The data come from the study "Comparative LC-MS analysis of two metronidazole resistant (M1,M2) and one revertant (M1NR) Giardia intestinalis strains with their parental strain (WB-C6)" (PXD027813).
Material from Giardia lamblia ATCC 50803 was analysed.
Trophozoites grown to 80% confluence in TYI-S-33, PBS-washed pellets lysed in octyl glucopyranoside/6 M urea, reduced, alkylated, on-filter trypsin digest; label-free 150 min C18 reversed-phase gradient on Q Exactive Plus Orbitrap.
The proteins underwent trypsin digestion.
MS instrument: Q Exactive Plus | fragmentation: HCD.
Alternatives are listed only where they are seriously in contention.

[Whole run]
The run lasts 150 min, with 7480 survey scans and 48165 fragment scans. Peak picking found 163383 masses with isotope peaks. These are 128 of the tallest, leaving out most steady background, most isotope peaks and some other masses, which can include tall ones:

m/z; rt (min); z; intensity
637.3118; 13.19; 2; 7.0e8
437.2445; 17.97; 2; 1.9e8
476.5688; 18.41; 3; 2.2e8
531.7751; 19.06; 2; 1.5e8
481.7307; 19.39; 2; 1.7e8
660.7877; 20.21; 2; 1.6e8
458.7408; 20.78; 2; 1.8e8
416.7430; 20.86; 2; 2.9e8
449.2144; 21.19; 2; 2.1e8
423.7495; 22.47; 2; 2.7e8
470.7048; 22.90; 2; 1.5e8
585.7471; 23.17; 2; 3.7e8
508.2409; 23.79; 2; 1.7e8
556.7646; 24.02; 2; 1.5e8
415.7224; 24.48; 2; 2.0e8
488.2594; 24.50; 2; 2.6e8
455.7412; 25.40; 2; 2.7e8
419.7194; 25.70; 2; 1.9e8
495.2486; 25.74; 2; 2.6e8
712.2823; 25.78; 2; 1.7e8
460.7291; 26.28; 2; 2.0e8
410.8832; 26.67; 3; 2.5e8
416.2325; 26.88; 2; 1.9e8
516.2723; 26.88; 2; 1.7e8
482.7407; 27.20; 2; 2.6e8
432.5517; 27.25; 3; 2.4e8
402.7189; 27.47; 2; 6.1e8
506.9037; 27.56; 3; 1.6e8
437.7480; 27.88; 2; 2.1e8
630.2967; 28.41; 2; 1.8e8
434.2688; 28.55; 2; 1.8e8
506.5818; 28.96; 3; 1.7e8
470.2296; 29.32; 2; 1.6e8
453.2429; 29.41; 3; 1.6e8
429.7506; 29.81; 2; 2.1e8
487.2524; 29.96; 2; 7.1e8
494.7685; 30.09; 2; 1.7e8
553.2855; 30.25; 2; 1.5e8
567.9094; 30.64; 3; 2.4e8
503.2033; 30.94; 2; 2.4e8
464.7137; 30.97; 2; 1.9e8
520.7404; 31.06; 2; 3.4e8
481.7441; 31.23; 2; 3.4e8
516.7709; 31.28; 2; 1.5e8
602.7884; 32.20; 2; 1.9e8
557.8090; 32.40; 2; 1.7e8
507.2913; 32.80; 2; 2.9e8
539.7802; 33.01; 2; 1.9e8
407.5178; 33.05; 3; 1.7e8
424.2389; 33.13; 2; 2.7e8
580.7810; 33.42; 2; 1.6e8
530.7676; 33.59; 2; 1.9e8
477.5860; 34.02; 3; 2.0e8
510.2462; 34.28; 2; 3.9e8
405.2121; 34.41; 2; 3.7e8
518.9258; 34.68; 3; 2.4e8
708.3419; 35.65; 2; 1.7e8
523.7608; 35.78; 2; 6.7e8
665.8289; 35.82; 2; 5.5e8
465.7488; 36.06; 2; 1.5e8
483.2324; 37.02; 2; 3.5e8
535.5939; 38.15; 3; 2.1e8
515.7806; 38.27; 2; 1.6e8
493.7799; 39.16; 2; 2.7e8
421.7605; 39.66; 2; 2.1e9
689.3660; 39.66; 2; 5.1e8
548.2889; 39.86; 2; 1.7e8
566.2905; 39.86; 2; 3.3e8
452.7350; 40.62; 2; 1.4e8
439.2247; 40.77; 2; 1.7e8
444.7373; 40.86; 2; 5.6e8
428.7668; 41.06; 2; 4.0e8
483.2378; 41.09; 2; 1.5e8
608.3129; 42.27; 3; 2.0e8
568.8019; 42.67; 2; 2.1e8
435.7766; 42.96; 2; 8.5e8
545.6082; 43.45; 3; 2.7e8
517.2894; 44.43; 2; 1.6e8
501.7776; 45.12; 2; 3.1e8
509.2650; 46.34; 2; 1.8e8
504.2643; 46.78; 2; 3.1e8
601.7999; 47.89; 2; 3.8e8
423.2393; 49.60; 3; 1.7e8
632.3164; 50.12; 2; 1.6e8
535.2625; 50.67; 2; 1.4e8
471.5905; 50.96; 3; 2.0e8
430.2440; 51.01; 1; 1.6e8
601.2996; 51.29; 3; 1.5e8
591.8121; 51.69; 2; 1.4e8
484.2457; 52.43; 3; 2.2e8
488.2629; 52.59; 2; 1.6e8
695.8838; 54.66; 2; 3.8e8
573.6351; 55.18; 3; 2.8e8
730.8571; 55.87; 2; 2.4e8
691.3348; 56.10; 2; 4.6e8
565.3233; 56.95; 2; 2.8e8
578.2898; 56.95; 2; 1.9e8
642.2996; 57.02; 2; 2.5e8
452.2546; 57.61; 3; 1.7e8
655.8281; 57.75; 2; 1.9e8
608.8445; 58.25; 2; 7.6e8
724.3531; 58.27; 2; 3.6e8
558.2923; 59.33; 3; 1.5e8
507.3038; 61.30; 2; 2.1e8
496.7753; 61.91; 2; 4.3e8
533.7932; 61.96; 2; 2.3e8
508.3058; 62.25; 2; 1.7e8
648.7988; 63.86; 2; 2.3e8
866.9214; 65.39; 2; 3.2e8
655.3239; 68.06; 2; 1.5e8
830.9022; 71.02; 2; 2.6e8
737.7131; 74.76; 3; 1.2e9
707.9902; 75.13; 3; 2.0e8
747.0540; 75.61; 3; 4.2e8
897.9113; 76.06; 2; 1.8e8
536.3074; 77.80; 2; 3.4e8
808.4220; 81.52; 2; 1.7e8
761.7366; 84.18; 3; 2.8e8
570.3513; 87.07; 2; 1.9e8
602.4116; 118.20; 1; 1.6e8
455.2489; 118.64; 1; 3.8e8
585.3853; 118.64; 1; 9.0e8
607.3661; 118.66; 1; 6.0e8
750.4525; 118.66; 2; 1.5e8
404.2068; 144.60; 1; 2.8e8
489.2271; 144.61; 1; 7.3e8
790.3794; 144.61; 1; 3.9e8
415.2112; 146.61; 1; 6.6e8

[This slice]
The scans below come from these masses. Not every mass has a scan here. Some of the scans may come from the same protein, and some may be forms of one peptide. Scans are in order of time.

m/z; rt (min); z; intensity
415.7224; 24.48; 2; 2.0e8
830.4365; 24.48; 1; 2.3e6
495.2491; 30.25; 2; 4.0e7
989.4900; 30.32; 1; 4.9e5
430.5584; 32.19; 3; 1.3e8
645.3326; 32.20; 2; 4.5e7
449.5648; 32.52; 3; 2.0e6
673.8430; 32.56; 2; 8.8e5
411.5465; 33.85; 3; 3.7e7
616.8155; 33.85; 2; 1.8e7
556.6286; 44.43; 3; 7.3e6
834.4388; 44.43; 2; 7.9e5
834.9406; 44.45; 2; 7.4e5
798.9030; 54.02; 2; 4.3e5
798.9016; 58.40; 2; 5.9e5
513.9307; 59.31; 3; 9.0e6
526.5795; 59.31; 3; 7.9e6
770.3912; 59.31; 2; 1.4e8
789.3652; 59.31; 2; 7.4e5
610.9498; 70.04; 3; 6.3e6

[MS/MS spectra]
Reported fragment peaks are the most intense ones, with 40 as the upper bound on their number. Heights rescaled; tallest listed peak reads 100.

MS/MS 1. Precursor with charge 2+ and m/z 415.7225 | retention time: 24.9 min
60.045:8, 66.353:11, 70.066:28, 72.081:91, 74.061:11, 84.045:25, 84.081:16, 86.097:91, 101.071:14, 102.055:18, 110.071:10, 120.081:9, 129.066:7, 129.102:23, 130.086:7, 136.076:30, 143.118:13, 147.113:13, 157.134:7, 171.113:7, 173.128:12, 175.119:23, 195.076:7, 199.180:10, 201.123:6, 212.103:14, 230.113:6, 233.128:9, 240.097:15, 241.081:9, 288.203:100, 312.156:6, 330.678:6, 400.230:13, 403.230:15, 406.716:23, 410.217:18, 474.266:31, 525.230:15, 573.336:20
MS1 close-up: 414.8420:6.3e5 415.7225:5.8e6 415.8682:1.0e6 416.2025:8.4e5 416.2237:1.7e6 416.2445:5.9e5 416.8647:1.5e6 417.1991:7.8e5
Call: QEVADLR [very strong, 99%]
Source protein: Axoneme-associated protein GASP-180 (GL50803_0061565, A0A644EY22)
Identified fragments: 175.119: y1, 288.203: y2, 403.230: y3, 474.266: y4, 573.336: y5, 240.097: b2-H2O, 241.081: b2-NH3, 525.230: b5-H2O, 101.071: a1, 230.113: a2, 406.716: precursor-H2O++, 143.118: int VA-CO, 171.113: int VA, 72.081: immonium V, 84.045: immonium E-H2O, 86.097: immonium L/I, 102.055: immonium E

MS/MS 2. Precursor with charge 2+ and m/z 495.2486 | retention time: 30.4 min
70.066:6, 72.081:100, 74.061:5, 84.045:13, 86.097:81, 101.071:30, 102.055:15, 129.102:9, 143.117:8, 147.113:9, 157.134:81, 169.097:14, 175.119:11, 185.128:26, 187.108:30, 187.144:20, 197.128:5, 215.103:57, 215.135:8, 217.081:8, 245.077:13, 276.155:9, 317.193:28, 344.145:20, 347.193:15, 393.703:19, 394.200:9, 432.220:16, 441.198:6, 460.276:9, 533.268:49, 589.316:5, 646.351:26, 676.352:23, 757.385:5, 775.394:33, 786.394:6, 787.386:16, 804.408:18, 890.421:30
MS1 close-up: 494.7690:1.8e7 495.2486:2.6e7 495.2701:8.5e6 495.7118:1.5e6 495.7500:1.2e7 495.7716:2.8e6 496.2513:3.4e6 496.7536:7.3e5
Call: VDELTDAAR [very strong, 99%]
Source protein: Axoneme-associated protein GASP-180 (GL50803_0061565, A0A644EY22)
Identified fragments: 175.119: y1, 317.193: y3, 432.220: y4, 533.268: y5, 646.351: y6, 775.394: y7, 890.421: y8, 215.103: b2, 344.145: b3, 757.385: y7-H2O, 187.108: a2, 217.081: int TD, 245.077: int DE, 72.081: immonium V, 74.061: immonium T, 84.045: immonium E-H2O, 86.097: immonium L/I, 102.055: immonium E
Likely co-fragmented peptide: ALQSELAEK, charge 2, m/z 494.77; its peaks: 147.113: y1, 185.128: b2, 276.155: y2, 347.193: y3, 460.276: y4, 589.316: y5, 676.352: y6, 804.408: y7

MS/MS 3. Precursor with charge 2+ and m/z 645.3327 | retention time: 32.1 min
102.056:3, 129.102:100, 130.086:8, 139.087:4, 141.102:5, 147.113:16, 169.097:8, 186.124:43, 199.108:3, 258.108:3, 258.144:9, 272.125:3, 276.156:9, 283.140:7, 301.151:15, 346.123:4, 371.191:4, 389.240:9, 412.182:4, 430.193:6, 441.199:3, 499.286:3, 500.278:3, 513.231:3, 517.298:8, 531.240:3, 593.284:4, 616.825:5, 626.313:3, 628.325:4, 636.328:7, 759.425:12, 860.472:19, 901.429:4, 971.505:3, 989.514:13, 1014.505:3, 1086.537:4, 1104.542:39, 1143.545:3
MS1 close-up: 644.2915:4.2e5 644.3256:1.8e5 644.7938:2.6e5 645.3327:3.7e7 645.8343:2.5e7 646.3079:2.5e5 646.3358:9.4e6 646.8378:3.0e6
Call: GKDETIEQLEK [very strong, 99%]
Source protein: Axoneme-associated protein GASP-180 (GL50803_0061565, A0A644EY22)
Identified fragments: 147.113: y1, 276.156: y2, 389.240: y3, 517.298: y4, 759.425: y6, 860.472: y7, 989.514: y8, 1104.542: y9, 616.825: y10++, 186.124: b2, 301.151: b3, 430.193: b4, 531.240: b5, 901.429: b8, 1014.505: b9, 1143.545: b10, 129.102: y1-H2O, 130.086: y1-NH3, 258.144: y2-H2O, 499.286: y4-H2O, 628.325: y5-H2O, 971.505: y8-H2O, 1086.537: y9-H2O, 169.097: b2-NH3, 283.140: b3-H2O, 412.182: b4-H2O, 513.231: b5-H2O, 626.313: b6-H2O, 636.328: precursor-H2O++, 258.108: int EQ, 346.123: int DET, 371.191: int IEQ, 102.056: immonium E

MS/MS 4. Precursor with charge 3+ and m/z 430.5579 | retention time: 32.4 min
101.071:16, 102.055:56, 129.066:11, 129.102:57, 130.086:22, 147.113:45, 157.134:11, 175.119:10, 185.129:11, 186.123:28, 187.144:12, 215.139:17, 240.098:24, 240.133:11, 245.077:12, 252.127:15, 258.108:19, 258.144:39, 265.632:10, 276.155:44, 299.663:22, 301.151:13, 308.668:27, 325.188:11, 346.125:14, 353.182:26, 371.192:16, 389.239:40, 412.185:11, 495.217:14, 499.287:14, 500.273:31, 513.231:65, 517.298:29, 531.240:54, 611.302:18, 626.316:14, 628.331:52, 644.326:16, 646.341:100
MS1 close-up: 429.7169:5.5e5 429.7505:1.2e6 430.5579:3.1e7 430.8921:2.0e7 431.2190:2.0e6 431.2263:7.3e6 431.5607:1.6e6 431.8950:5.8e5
The same neutral mass as scan 3, at another charge and at about the same time. The peaks in common include that scan's b2, b3, b5, y1, y2, y3 and y4.
Call: GKDETIEQLEK [very strong, 99%]
Source protein: Axoneme-associated protein GASP-180 (GL50803_0061565, A0A644EY22)
Identified fragments: 147.113: y1, 276.155: y2, 389.239: y3, 517.298: y4, 646.341: y5, 186.123: b2, 301.151: b3, 531.240: b5, 644.326: b6, 129.102: y1-H2O, 130.086: y1-NH3, 258.144: y2-H2O, 499.287: y4-H2O, 500.273: y4-NH3, 628.331: y5-H2O, 412.185: b4-H2O, 513.231: b5-H2O, 626.316: b6-H2O, 187.144: int TI-CO, 215.139: int TI, 240.098: int EQ-H2O, 245.077: int DE, 258.108: int EQ, 346.125: int DET, 353.182: int IEQ-H2O, 371.192: int IEQ, 101.071: immonium Q, 102.055: immonium E

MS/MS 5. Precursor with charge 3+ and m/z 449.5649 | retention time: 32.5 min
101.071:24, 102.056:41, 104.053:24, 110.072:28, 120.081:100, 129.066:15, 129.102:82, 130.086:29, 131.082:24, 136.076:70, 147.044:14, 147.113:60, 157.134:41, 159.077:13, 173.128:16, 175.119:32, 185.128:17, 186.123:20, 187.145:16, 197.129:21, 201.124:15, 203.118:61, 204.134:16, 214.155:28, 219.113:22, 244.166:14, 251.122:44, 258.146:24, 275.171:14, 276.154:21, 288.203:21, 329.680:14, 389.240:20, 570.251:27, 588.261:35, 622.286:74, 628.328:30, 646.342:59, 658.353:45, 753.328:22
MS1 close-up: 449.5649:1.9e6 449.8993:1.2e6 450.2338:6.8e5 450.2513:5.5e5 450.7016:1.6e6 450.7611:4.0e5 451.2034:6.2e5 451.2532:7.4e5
Call: GKD(cam)ETIEQLEK [very weak, 35%]; alternatively GKDE(cam)TIEQLEK [very weak, 30%]; alternatively (cam)-GKDETIEQLEK [very weak, 5%]
Source protein: Axoneme-associated protein GASP-180 (GL50803_0061565, A0A644EY22), if the peptide is right
Identified fragments for the first candidate: 147.113: y1, 276.154: y2, 389.240: y3, 646.342: y5, 186.123: b2, 588.261: b5, 129.102: y1-H2O, 130.086: y1-NH3, 258.146: y2-H2O, 628.328: y5-H2O, 570.251: b5-H2O, 101.071: immonium Q, 102.056: immonium E

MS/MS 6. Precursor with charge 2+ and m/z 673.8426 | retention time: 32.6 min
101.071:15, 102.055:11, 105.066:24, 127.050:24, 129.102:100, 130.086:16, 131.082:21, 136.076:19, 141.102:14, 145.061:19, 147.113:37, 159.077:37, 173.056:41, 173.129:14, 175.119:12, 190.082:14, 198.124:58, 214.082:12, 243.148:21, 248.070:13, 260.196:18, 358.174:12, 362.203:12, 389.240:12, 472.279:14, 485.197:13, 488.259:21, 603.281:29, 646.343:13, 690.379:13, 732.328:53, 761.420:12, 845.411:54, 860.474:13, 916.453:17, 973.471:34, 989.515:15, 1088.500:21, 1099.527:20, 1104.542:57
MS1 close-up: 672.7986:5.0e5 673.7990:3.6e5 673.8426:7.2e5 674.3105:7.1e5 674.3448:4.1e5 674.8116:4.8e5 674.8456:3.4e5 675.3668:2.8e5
Relative to scan 4, this peptide measures about 57.02 Da heavier. Recurring here: scan 4's y1, y3 and y5. Moved by the same mass: scan 4's b2 to 243.148, b3 to 358.174.
Call: (cam)-GKDETIEQLEK [weak, 60%]; alternatively GK(cam)DETIEQLEK [very weak, 10%]
Source protein: Axoneme-associated protein GASP-180 (GL50803_0061565, A0A644EY22), if the peptide is right
Identified fragments for the first candidate: 147.113: y1, 389.240: y3, 646.343: y5, 860.474: y7, 989.515: y8, 1104.542: y9, 243.148: b2, 358.174: b3, 129.102: y1-H2O, 130.086: y1-NH3, 101.071: immonium Q, 102.055: immonium E

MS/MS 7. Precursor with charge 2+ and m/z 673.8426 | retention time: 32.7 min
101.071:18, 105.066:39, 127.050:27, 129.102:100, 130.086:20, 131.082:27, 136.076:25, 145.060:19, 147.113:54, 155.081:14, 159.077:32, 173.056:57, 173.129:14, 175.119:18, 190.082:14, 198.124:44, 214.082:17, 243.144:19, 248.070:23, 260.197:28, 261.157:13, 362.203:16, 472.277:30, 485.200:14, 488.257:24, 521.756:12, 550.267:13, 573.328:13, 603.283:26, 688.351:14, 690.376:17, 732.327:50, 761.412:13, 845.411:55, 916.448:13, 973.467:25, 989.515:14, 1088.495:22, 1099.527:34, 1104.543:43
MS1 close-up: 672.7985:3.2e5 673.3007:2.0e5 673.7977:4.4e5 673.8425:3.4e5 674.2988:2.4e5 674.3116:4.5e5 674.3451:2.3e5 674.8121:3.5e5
Call: (cam)-GKDETIEQLEK [very weak, 20%]; alternatively GK(cam)DETIEQLEK [very weak, 15%]
Source protein: Axoneme-associated protein GASP-180 (GL50803_0061565, A0A644EY22), if the peptide is right
Identified fragments for the first candidate: 147.113: y1, 989.515: y8, 1104.543: y9, 243.144: b2, 129.102: y1-H2O, 130.086: y1-NH3, 101.071: immonium Q

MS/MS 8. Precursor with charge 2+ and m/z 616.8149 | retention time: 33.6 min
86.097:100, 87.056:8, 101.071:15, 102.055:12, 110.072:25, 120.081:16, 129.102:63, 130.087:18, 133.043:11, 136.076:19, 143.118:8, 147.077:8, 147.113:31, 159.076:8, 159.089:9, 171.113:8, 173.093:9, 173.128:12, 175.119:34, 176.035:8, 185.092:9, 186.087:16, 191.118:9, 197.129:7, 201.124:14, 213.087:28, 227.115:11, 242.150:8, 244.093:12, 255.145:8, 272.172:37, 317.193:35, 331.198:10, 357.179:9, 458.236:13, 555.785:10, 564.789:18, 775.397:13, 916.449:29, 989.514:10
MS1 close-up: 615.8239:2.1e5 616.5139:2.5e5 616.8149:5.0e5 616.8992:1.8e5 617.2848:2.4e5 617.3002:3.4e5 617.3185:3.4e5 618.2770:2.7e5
Relative to scan 2, this peptide measures about 243.13 Da heavier. Shared peaks include scan 2's y1, y3 and y7. Shifted by that mass: that scan's b2 to 458.236 (b4 here).
Call: SRVDELTDAAR [strong, 90%]
Source protein: Axoneme-associated protein GASP-180 (GL50803_0061565, A0A644EY22)
Identified fragments: 175.119: y1, 317.193: y3, 775.397: y7, 458.236: b4, 564.789: y10-NH3++, 227.115: b2-NH3, 86.097: immonium L/I, 102.055: immonium E

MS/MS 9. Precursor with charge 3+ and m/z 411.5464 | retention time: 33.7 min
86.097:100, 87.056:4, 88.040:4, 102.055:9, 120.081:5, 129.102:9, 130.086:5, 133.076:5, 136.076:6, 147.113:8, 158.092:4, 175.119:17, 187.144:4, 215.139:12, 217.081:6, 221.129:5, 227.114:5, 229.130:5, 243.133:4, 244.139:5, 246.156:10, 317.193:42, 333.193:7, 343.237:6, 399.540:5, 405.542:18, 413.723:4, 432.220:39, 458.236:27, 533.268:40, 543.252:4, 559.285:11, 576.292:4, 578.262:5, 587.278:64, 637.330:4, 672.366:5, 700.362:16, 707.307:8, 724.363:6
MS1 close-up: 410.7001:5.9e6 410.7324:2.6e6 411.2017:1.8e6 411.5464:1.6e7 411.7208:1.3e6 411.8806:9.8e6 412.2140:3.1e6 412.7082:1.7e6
Same neutral mass as scan 8, at another charge and at about the same time. Shared peaks include scan 8's b4, y1 and y3.
Call: SRVDELTDAAR [very strong, 99%]
Source protein: Axoneme-associated protein GASP-180 (GL50803_0061565, A0A644EY22)
Identified fragments: 175.119: y1, 246.156: y2, 317.193: y3, 432.220: y4, 533.268: y5, 244.139: b2, 458.236: b4, 587.278: b5, 700.362: b6, 158.092: y1-NH3, 229.130: y2-NH3, 227.114: b2-NH3, 559.285: a5, 672.366: a6, 405.542: precursor-H2O+++, 187.144: int LT-CO, 215.139: int LT, 217.081: int TD, 243.133: int EL, 86.097: immonium L/I, 88.040: immonium D, 102.055: immonium E

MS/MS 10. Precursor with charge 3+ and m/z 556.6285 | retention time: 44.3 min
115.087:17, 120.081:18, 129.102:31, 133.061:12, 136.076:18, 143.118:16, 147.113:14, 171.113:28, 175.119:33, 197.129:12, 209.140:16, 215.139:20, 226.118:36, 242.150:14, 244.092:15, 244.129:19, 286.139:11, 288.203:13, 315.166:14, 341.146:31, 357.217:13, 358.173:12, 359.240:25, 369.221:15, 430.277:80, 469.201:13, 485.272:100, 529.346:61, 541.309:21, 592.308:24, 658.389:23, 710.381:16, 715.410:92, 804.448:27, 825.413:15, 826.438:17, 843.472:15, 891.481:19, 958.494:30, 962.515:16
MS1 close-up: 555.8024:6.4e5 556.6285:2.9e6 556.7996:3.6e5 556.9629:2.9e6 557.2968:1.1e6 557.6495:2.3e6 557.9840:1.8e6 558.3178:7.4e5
Call: KDLGAPQDQGEVAALR [very strong, 99%]
Source protein: Axoneme-associated protein GASP-180 (GL50803_0061565, A0A644EY22)
Identified fragments: 175.119: y1, 288.203: y2, 359.240: y3, 430.277: y4, 529.346: y5, 658.389: y6, 715.410: y7, 843.472: y8, 958.494: y9, 592.308: y11++, 244.129: b2, 357.217: b3, 485.272: b5, 710.381: b7, 825.413: b8, 826.438: y8-NH3, 226.118: b2-H2O, 143.118: int LG-CO, 171.113: int LG, 242.150: int LGA, 244.092: int QD, 286.139: int DLG, 341.146: int PQD, 469.201: int PQDQ

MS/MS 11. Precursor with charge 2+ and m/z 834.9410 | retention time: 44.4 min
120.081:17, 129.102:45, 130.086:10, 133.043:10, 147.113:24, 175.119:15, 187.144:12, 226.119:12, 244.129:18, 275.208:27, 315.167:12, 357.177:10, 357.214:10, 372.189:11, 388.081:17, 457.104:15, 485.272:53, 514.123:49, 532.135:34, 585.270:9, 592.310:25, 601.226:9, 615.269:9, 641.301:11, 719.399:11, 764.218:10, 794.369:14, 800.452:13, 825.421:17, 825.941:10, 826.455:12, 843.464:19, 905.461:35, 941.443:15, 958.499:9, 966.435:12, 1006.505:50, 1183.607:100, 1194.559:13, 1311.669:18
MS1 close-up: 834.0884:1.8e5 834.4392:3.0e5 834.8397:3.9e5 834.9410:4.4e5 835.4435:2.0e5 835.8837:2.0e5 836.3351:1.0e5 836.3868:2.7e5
Call: KDLGAPQDQGEVAALR selected as M+1 [strong, 90%]
Source protein: Axoneme-associated protein GASP-180 (GL50803_0061565, A0A644EY22)
Identified fragments: 175.119: y1, 843.464: y8, 958.499: y9, 1183.607: y11, 592.310: y11++, 1311.669: y13, 244.129: b2, 357.214: b3, 485.272: b5, 226.119: b2-H2O, 357.177: int DLGA

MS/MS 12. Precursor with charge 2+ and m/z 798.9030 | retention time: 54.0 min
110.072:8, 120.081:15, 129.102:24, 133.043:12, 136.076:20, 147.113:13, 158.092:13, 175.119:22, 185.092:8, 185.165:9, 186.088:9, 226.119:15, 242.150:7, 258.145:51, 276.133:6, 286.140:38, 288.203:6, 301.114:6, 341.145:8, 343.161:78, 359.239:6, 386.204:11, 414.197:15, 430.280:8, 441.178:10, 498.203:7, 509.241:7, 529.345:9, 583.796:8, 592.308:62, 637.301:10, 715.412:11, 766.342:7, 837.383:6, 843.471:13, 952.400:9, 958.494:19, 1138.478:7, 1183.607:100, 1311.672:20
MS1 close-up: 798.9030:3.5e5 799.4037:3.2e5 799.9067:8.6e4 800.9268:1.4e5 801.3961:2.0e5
Call: (cam)-DLGAPQDQGEVAALR [weak, 45%]; alternatively D(cam)LGAPQDQGEVAALR [very weak, 30%]
Source protein: Axoneme-associated protein GASP-180 (GL50803_0061565, A0A644EY22), if the peptide is right
Identified fragments for the first candidate: 175.119: y1, 288.203: y2, 359.239: y3, 430.280: y4, 529.345: y5, 715.412: y7, 843.471: y8, 958.494: y9, 1183.607: y11, 592.308: y11++, 1311.672: y13, 286.140: b2, 343.161: b3, 414.197: b4, 158.092: y1-NH3, 583.796: y11-NH3++, 258.145: a2, 386.204: a4, 186.088: int QG, 226.119: int PQ, 242.150: int LGA, 301.114: int DQG, 341.145: int PQD

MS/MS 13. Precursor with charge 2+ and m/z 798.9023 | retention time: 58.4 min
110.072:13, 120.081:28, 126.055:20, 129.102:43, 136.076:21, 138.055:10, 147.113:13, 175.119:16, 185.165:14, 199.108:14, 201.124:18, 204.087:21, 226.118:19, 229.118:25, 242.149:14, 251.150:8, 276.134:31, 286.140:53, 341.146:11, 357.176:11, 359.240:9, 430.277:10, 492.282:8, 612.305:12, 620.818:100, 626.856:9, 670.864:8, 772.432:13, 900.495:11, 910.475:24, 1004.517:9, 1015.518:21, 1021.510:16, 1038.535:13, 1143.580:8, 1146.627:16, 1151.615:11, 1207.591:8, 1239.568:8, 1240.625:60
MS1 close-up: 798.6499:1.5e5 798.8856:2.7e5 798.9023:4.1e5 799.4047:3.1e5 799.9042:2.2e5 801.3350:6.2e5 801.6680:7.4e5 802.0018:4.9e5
Compared with scan 10, the neutral mass is about 71.07 Da lighter. The peaks in common include that scan's y1, y3 and y4. Moved by the same mass: scan 10's b3 to 286.140.
Call: DLGAPQDQGE(cam)VAALR [moderate, 70%]
Source protein: Axoneme-associated protein GASP-180 (GL50803_0061565, A0A644EY22), if the peptide is right
Identified fragments: 175.119: y1, 359.240: y3, 430.277: y4, 772.432: y7, 900.495: y8, 1015.518: y9, 1143.580: y10, 1240.625: y11, 620.818: y11++, 229.118: b2, 286.140: b3, 357.176: b4, 612.305: y11-NH3++, 201.124: a2, 226.118: int PQ, 242.149: int LGA, 341.146: int PQD

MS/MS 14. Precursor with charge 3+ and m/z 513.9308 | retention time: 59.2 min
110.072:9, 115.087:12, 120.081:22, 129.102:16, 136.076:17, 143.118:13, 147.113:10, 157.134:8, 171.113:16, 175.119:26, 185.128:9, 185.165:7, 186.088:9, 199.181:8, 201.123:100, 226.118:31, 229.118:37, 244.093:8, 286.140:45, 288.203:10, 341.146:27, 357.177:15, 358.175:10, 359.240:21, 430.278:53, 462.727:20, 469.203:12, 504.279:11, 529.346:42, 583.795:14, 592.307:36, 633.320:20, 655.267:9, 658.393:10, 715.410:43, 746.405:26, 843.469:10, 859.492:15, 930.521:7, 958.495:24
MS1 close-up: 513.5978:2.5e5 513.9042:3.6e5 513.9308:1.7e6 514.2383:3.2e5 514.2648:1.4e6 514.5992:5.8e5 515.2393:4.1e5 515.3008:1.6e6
Against scan 10, the neutral mass is about 128.09 Da lighter. Shared peaks include that scan's y3, y4, y5, y6, y7, y8, y9 and y11++. Shifted by that mass: that scan's b3 to 229.118 (b2 here), b5 to 357.177 (b4 here).
Call: DLGAPQDQGEVAALR [very strong, 99%]
Source protein: Axoneme-associated protein GASP-180 (GL50803_0061565, A0A644EY22)
Identified fragments: 175.119: y1, 288.203: y2, 359.240: y3, 430.278: y4, 529.346: y5, 658.393: y6, 715.410: y7, 843.469: y8, 958.495: y9, 592.307: y11++, 229.118: b2, 286.140: b3, 357.177: b4, 583.795: y11-NH3++, 201.123: a2, 143.118: int LG-CO, 157.134: int AL-CO, 171.113: int LG, 185.128: int AL, 186.088: int QG, 226.118: int PQ, 244.093: int QD, 341.146: int PQD, 469.203: int PQDQ, 655.267: int PQDQGE

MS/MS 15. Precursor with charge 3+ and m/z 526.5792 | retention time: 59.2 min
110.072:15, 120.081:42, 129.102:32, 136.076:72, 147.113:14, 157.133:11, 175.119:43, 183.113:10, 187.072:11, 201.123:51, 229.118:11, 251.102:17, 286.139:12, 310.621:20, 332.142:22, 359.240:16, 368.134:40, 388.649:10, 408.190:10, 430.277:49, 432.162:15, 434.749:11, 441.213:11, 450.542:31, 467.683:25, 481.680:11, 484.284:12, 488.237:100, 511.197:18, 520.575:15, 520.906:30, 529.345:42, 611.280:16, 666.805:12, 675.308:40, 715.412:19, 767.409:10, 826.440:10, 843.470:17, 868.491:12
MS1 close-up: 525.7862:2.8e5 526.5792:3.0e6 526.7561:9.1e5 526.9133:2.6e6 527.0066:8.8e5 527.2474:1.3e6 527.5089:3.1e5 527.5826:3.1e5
Compared with scan 14, this peptide measures about 37.95 Da heavier. Shared peaks include scan 14's b2, b3, y1, y3, y4, y5, y7 and y8. Shifted by that mass, divided by the ion's charge: scan 14's y11++ to 611.280.
Call: DLGAPQDQGEVAALR with a calcium ion in place of two protons (+37.947 Da) (unlocalised) [strong, 90%]
Source protein: Axoneme-associated protein GASP-180 (GL50803_0061565, A0A644EY22)
Identified fragments: 175.119: y1, 359.240: y3, 430.277: y4, 529.345: y5, 715.412: y7, 843.470: y8, 611.280: y11++, 675.308: y13++, 450.542: y13+++, 488.237: y14+++, 229.118: b2, 286.139: b3, 826.440: y8-NH3, 201.123: a2, 520.575: precursor-H2O+++, 520.906: precursor-NH3+++

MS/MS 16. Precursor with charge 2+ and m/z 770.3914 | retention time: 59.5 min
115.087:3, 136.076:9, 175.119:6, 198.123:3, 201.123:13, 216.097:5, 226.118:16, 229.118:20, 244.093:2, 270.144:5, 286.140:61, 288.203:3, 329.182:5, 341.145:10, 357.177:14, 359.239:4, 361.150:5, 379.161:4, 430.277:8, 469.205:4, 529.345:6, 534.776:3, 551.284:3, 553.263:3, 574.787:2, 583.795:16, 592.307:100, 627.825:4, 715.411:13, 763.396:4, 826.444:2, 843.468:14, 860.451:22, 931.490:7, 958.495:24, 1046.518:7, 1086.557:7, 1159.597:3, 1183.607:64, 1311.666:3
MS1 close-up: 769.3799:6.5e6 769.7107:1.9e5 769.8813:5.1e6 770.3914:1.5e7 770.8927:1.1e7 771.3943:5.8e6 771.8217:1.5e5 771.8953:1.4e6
The same neutral mass as scan 14, in a different charge state and at about the same time. Recurring here: scan 14's y2, y3, y4, y5, y7, y8, y9 and y11++.
Call: DLGAPQDQGEVAALR [very strong, 99%]
Source protein: Axoneme-associated protein GASP-180 (GL50803_0061565, A0A644EY22)
Identified fragments: 175.119: y1, 288.203: y2, 359.239: y3, 430.277: y4, 529.345: y5, 715.411: y7, 843.468: y8, 958.495: y9, 1086.557: y10, 1183.607: y11, 592.307: y11++, 627.825: y12++, 1311.666: y13, 229.118: b2, 286.140: b3, 357.177: b4, 826.444: y8-NH3, 534.776: y10-H2O++, 583.795: y11-NH3++, 201.123: a2, 329.182: a4, 198.123: int PQ-CO, 216.097: int QD-CO, 226.118: int PQ, 244.093: int QD, 341.145: int PQD, 469.205: int PQDQ

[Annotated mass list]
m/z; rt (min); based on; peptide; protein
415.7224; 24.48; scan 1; QEVADLR; Axoneme-associated protein GASP-180 (A0A644EY22)
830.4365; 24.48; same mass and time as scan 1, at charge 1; QEVADLR; Axoneme-associated protein GASP-180 (A0A644EY22)
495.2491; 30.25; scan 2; VDELTDAAR; Axoneme-associated protein GASP-180 (A0A644EY22)
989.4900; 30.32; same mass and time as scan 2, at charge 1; VDELTDAAR; Axoneme-associated protein GASP-180 (A0A644EY22)
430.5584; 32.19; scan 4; GKDETIEQLEK; Axoneme-associated protein GASP-180 (A0A644EY22)
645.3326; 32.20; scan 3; GKDETIEQLEK; Axoneme-associated protein GASP-180 (A0A644EY22)
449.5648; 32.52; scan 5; GKD(cam)ETIEQLEK (only a guess); Axoneme-associated protein GASP-180 (A0A644EY22), if the peptide is right
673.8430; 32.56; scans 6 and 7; (cam)-GKDETIEQLEK (uncertain); Axoneme-associated protein GASP-180 (A0A644EY22), if the peptide is right
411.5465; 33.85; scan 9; SRVDELTDAAR; Axoneme-associated protein GASP-180 (A0A644EY22)
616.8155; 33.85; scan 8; SRVDELTDAAR; Axoneme-associated protein GASP-180 (A0A644EY22)
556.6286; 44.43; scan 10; KDLGAPQDQGEVAALR; Axoneme-associated protein GASP-180 (A0A644EY22)
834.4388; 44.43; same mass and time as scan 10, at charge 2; KDLGAPQDQGEVAALR; Axoneme-associated protein GASP-180 (A0A644EY22)
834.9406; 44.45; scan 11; KDLGAPQDQGEVAALR selected as M+1; Axoneme-associated protein GASP-180 (A0A644EY22)
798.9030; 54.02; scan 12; (cam)-DLGAPQDQGEVAALR (only a guess); Axoneme-associated protein GASP-180 (A0A644EY22), if the peptide is right
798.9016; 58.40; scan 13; DLGAPQDQGE(cam)VAALR (uncertain); Axoneme-associated protein GASP-180 (A0A644EY22), if the peptide is right
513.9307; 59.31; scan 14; DLGAPQDQGEVAALR; Axoneme-associated protein GASP-180 (A0A644EY22)
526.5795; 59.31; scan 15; DLGAPQDQGEVAALR plus a calcium ion in place of two protons (+37.947 Da), site not determined; Axoneme-associated protein GASP-180 (A0A644EY22)
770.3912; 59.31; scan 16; DLGAPQDQGEVAALR; Axoneme-associated protein GASP-180 (A0A644EY22)
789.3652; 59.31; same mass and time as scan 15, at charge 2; DLGAPQDQGEVAALR with a calcium ion in place of two protons (+37.947 Da) (unlocalised); Axoneme-associated protein GASP-180 (A0A644EY22)
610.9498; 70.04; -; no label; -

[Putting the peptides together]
- Scans 1, 2, 3, 4, 8, 9, 10, 11, 14, 15 and 16: 6 peptides of Axoneme-associated protein GASP-180 (GL50803_0061565, A0A644EY22). These scans cover residues 1050-1094 of its 1627 residues. Scans 5, 6, 7, 12 and 13 may belong here too.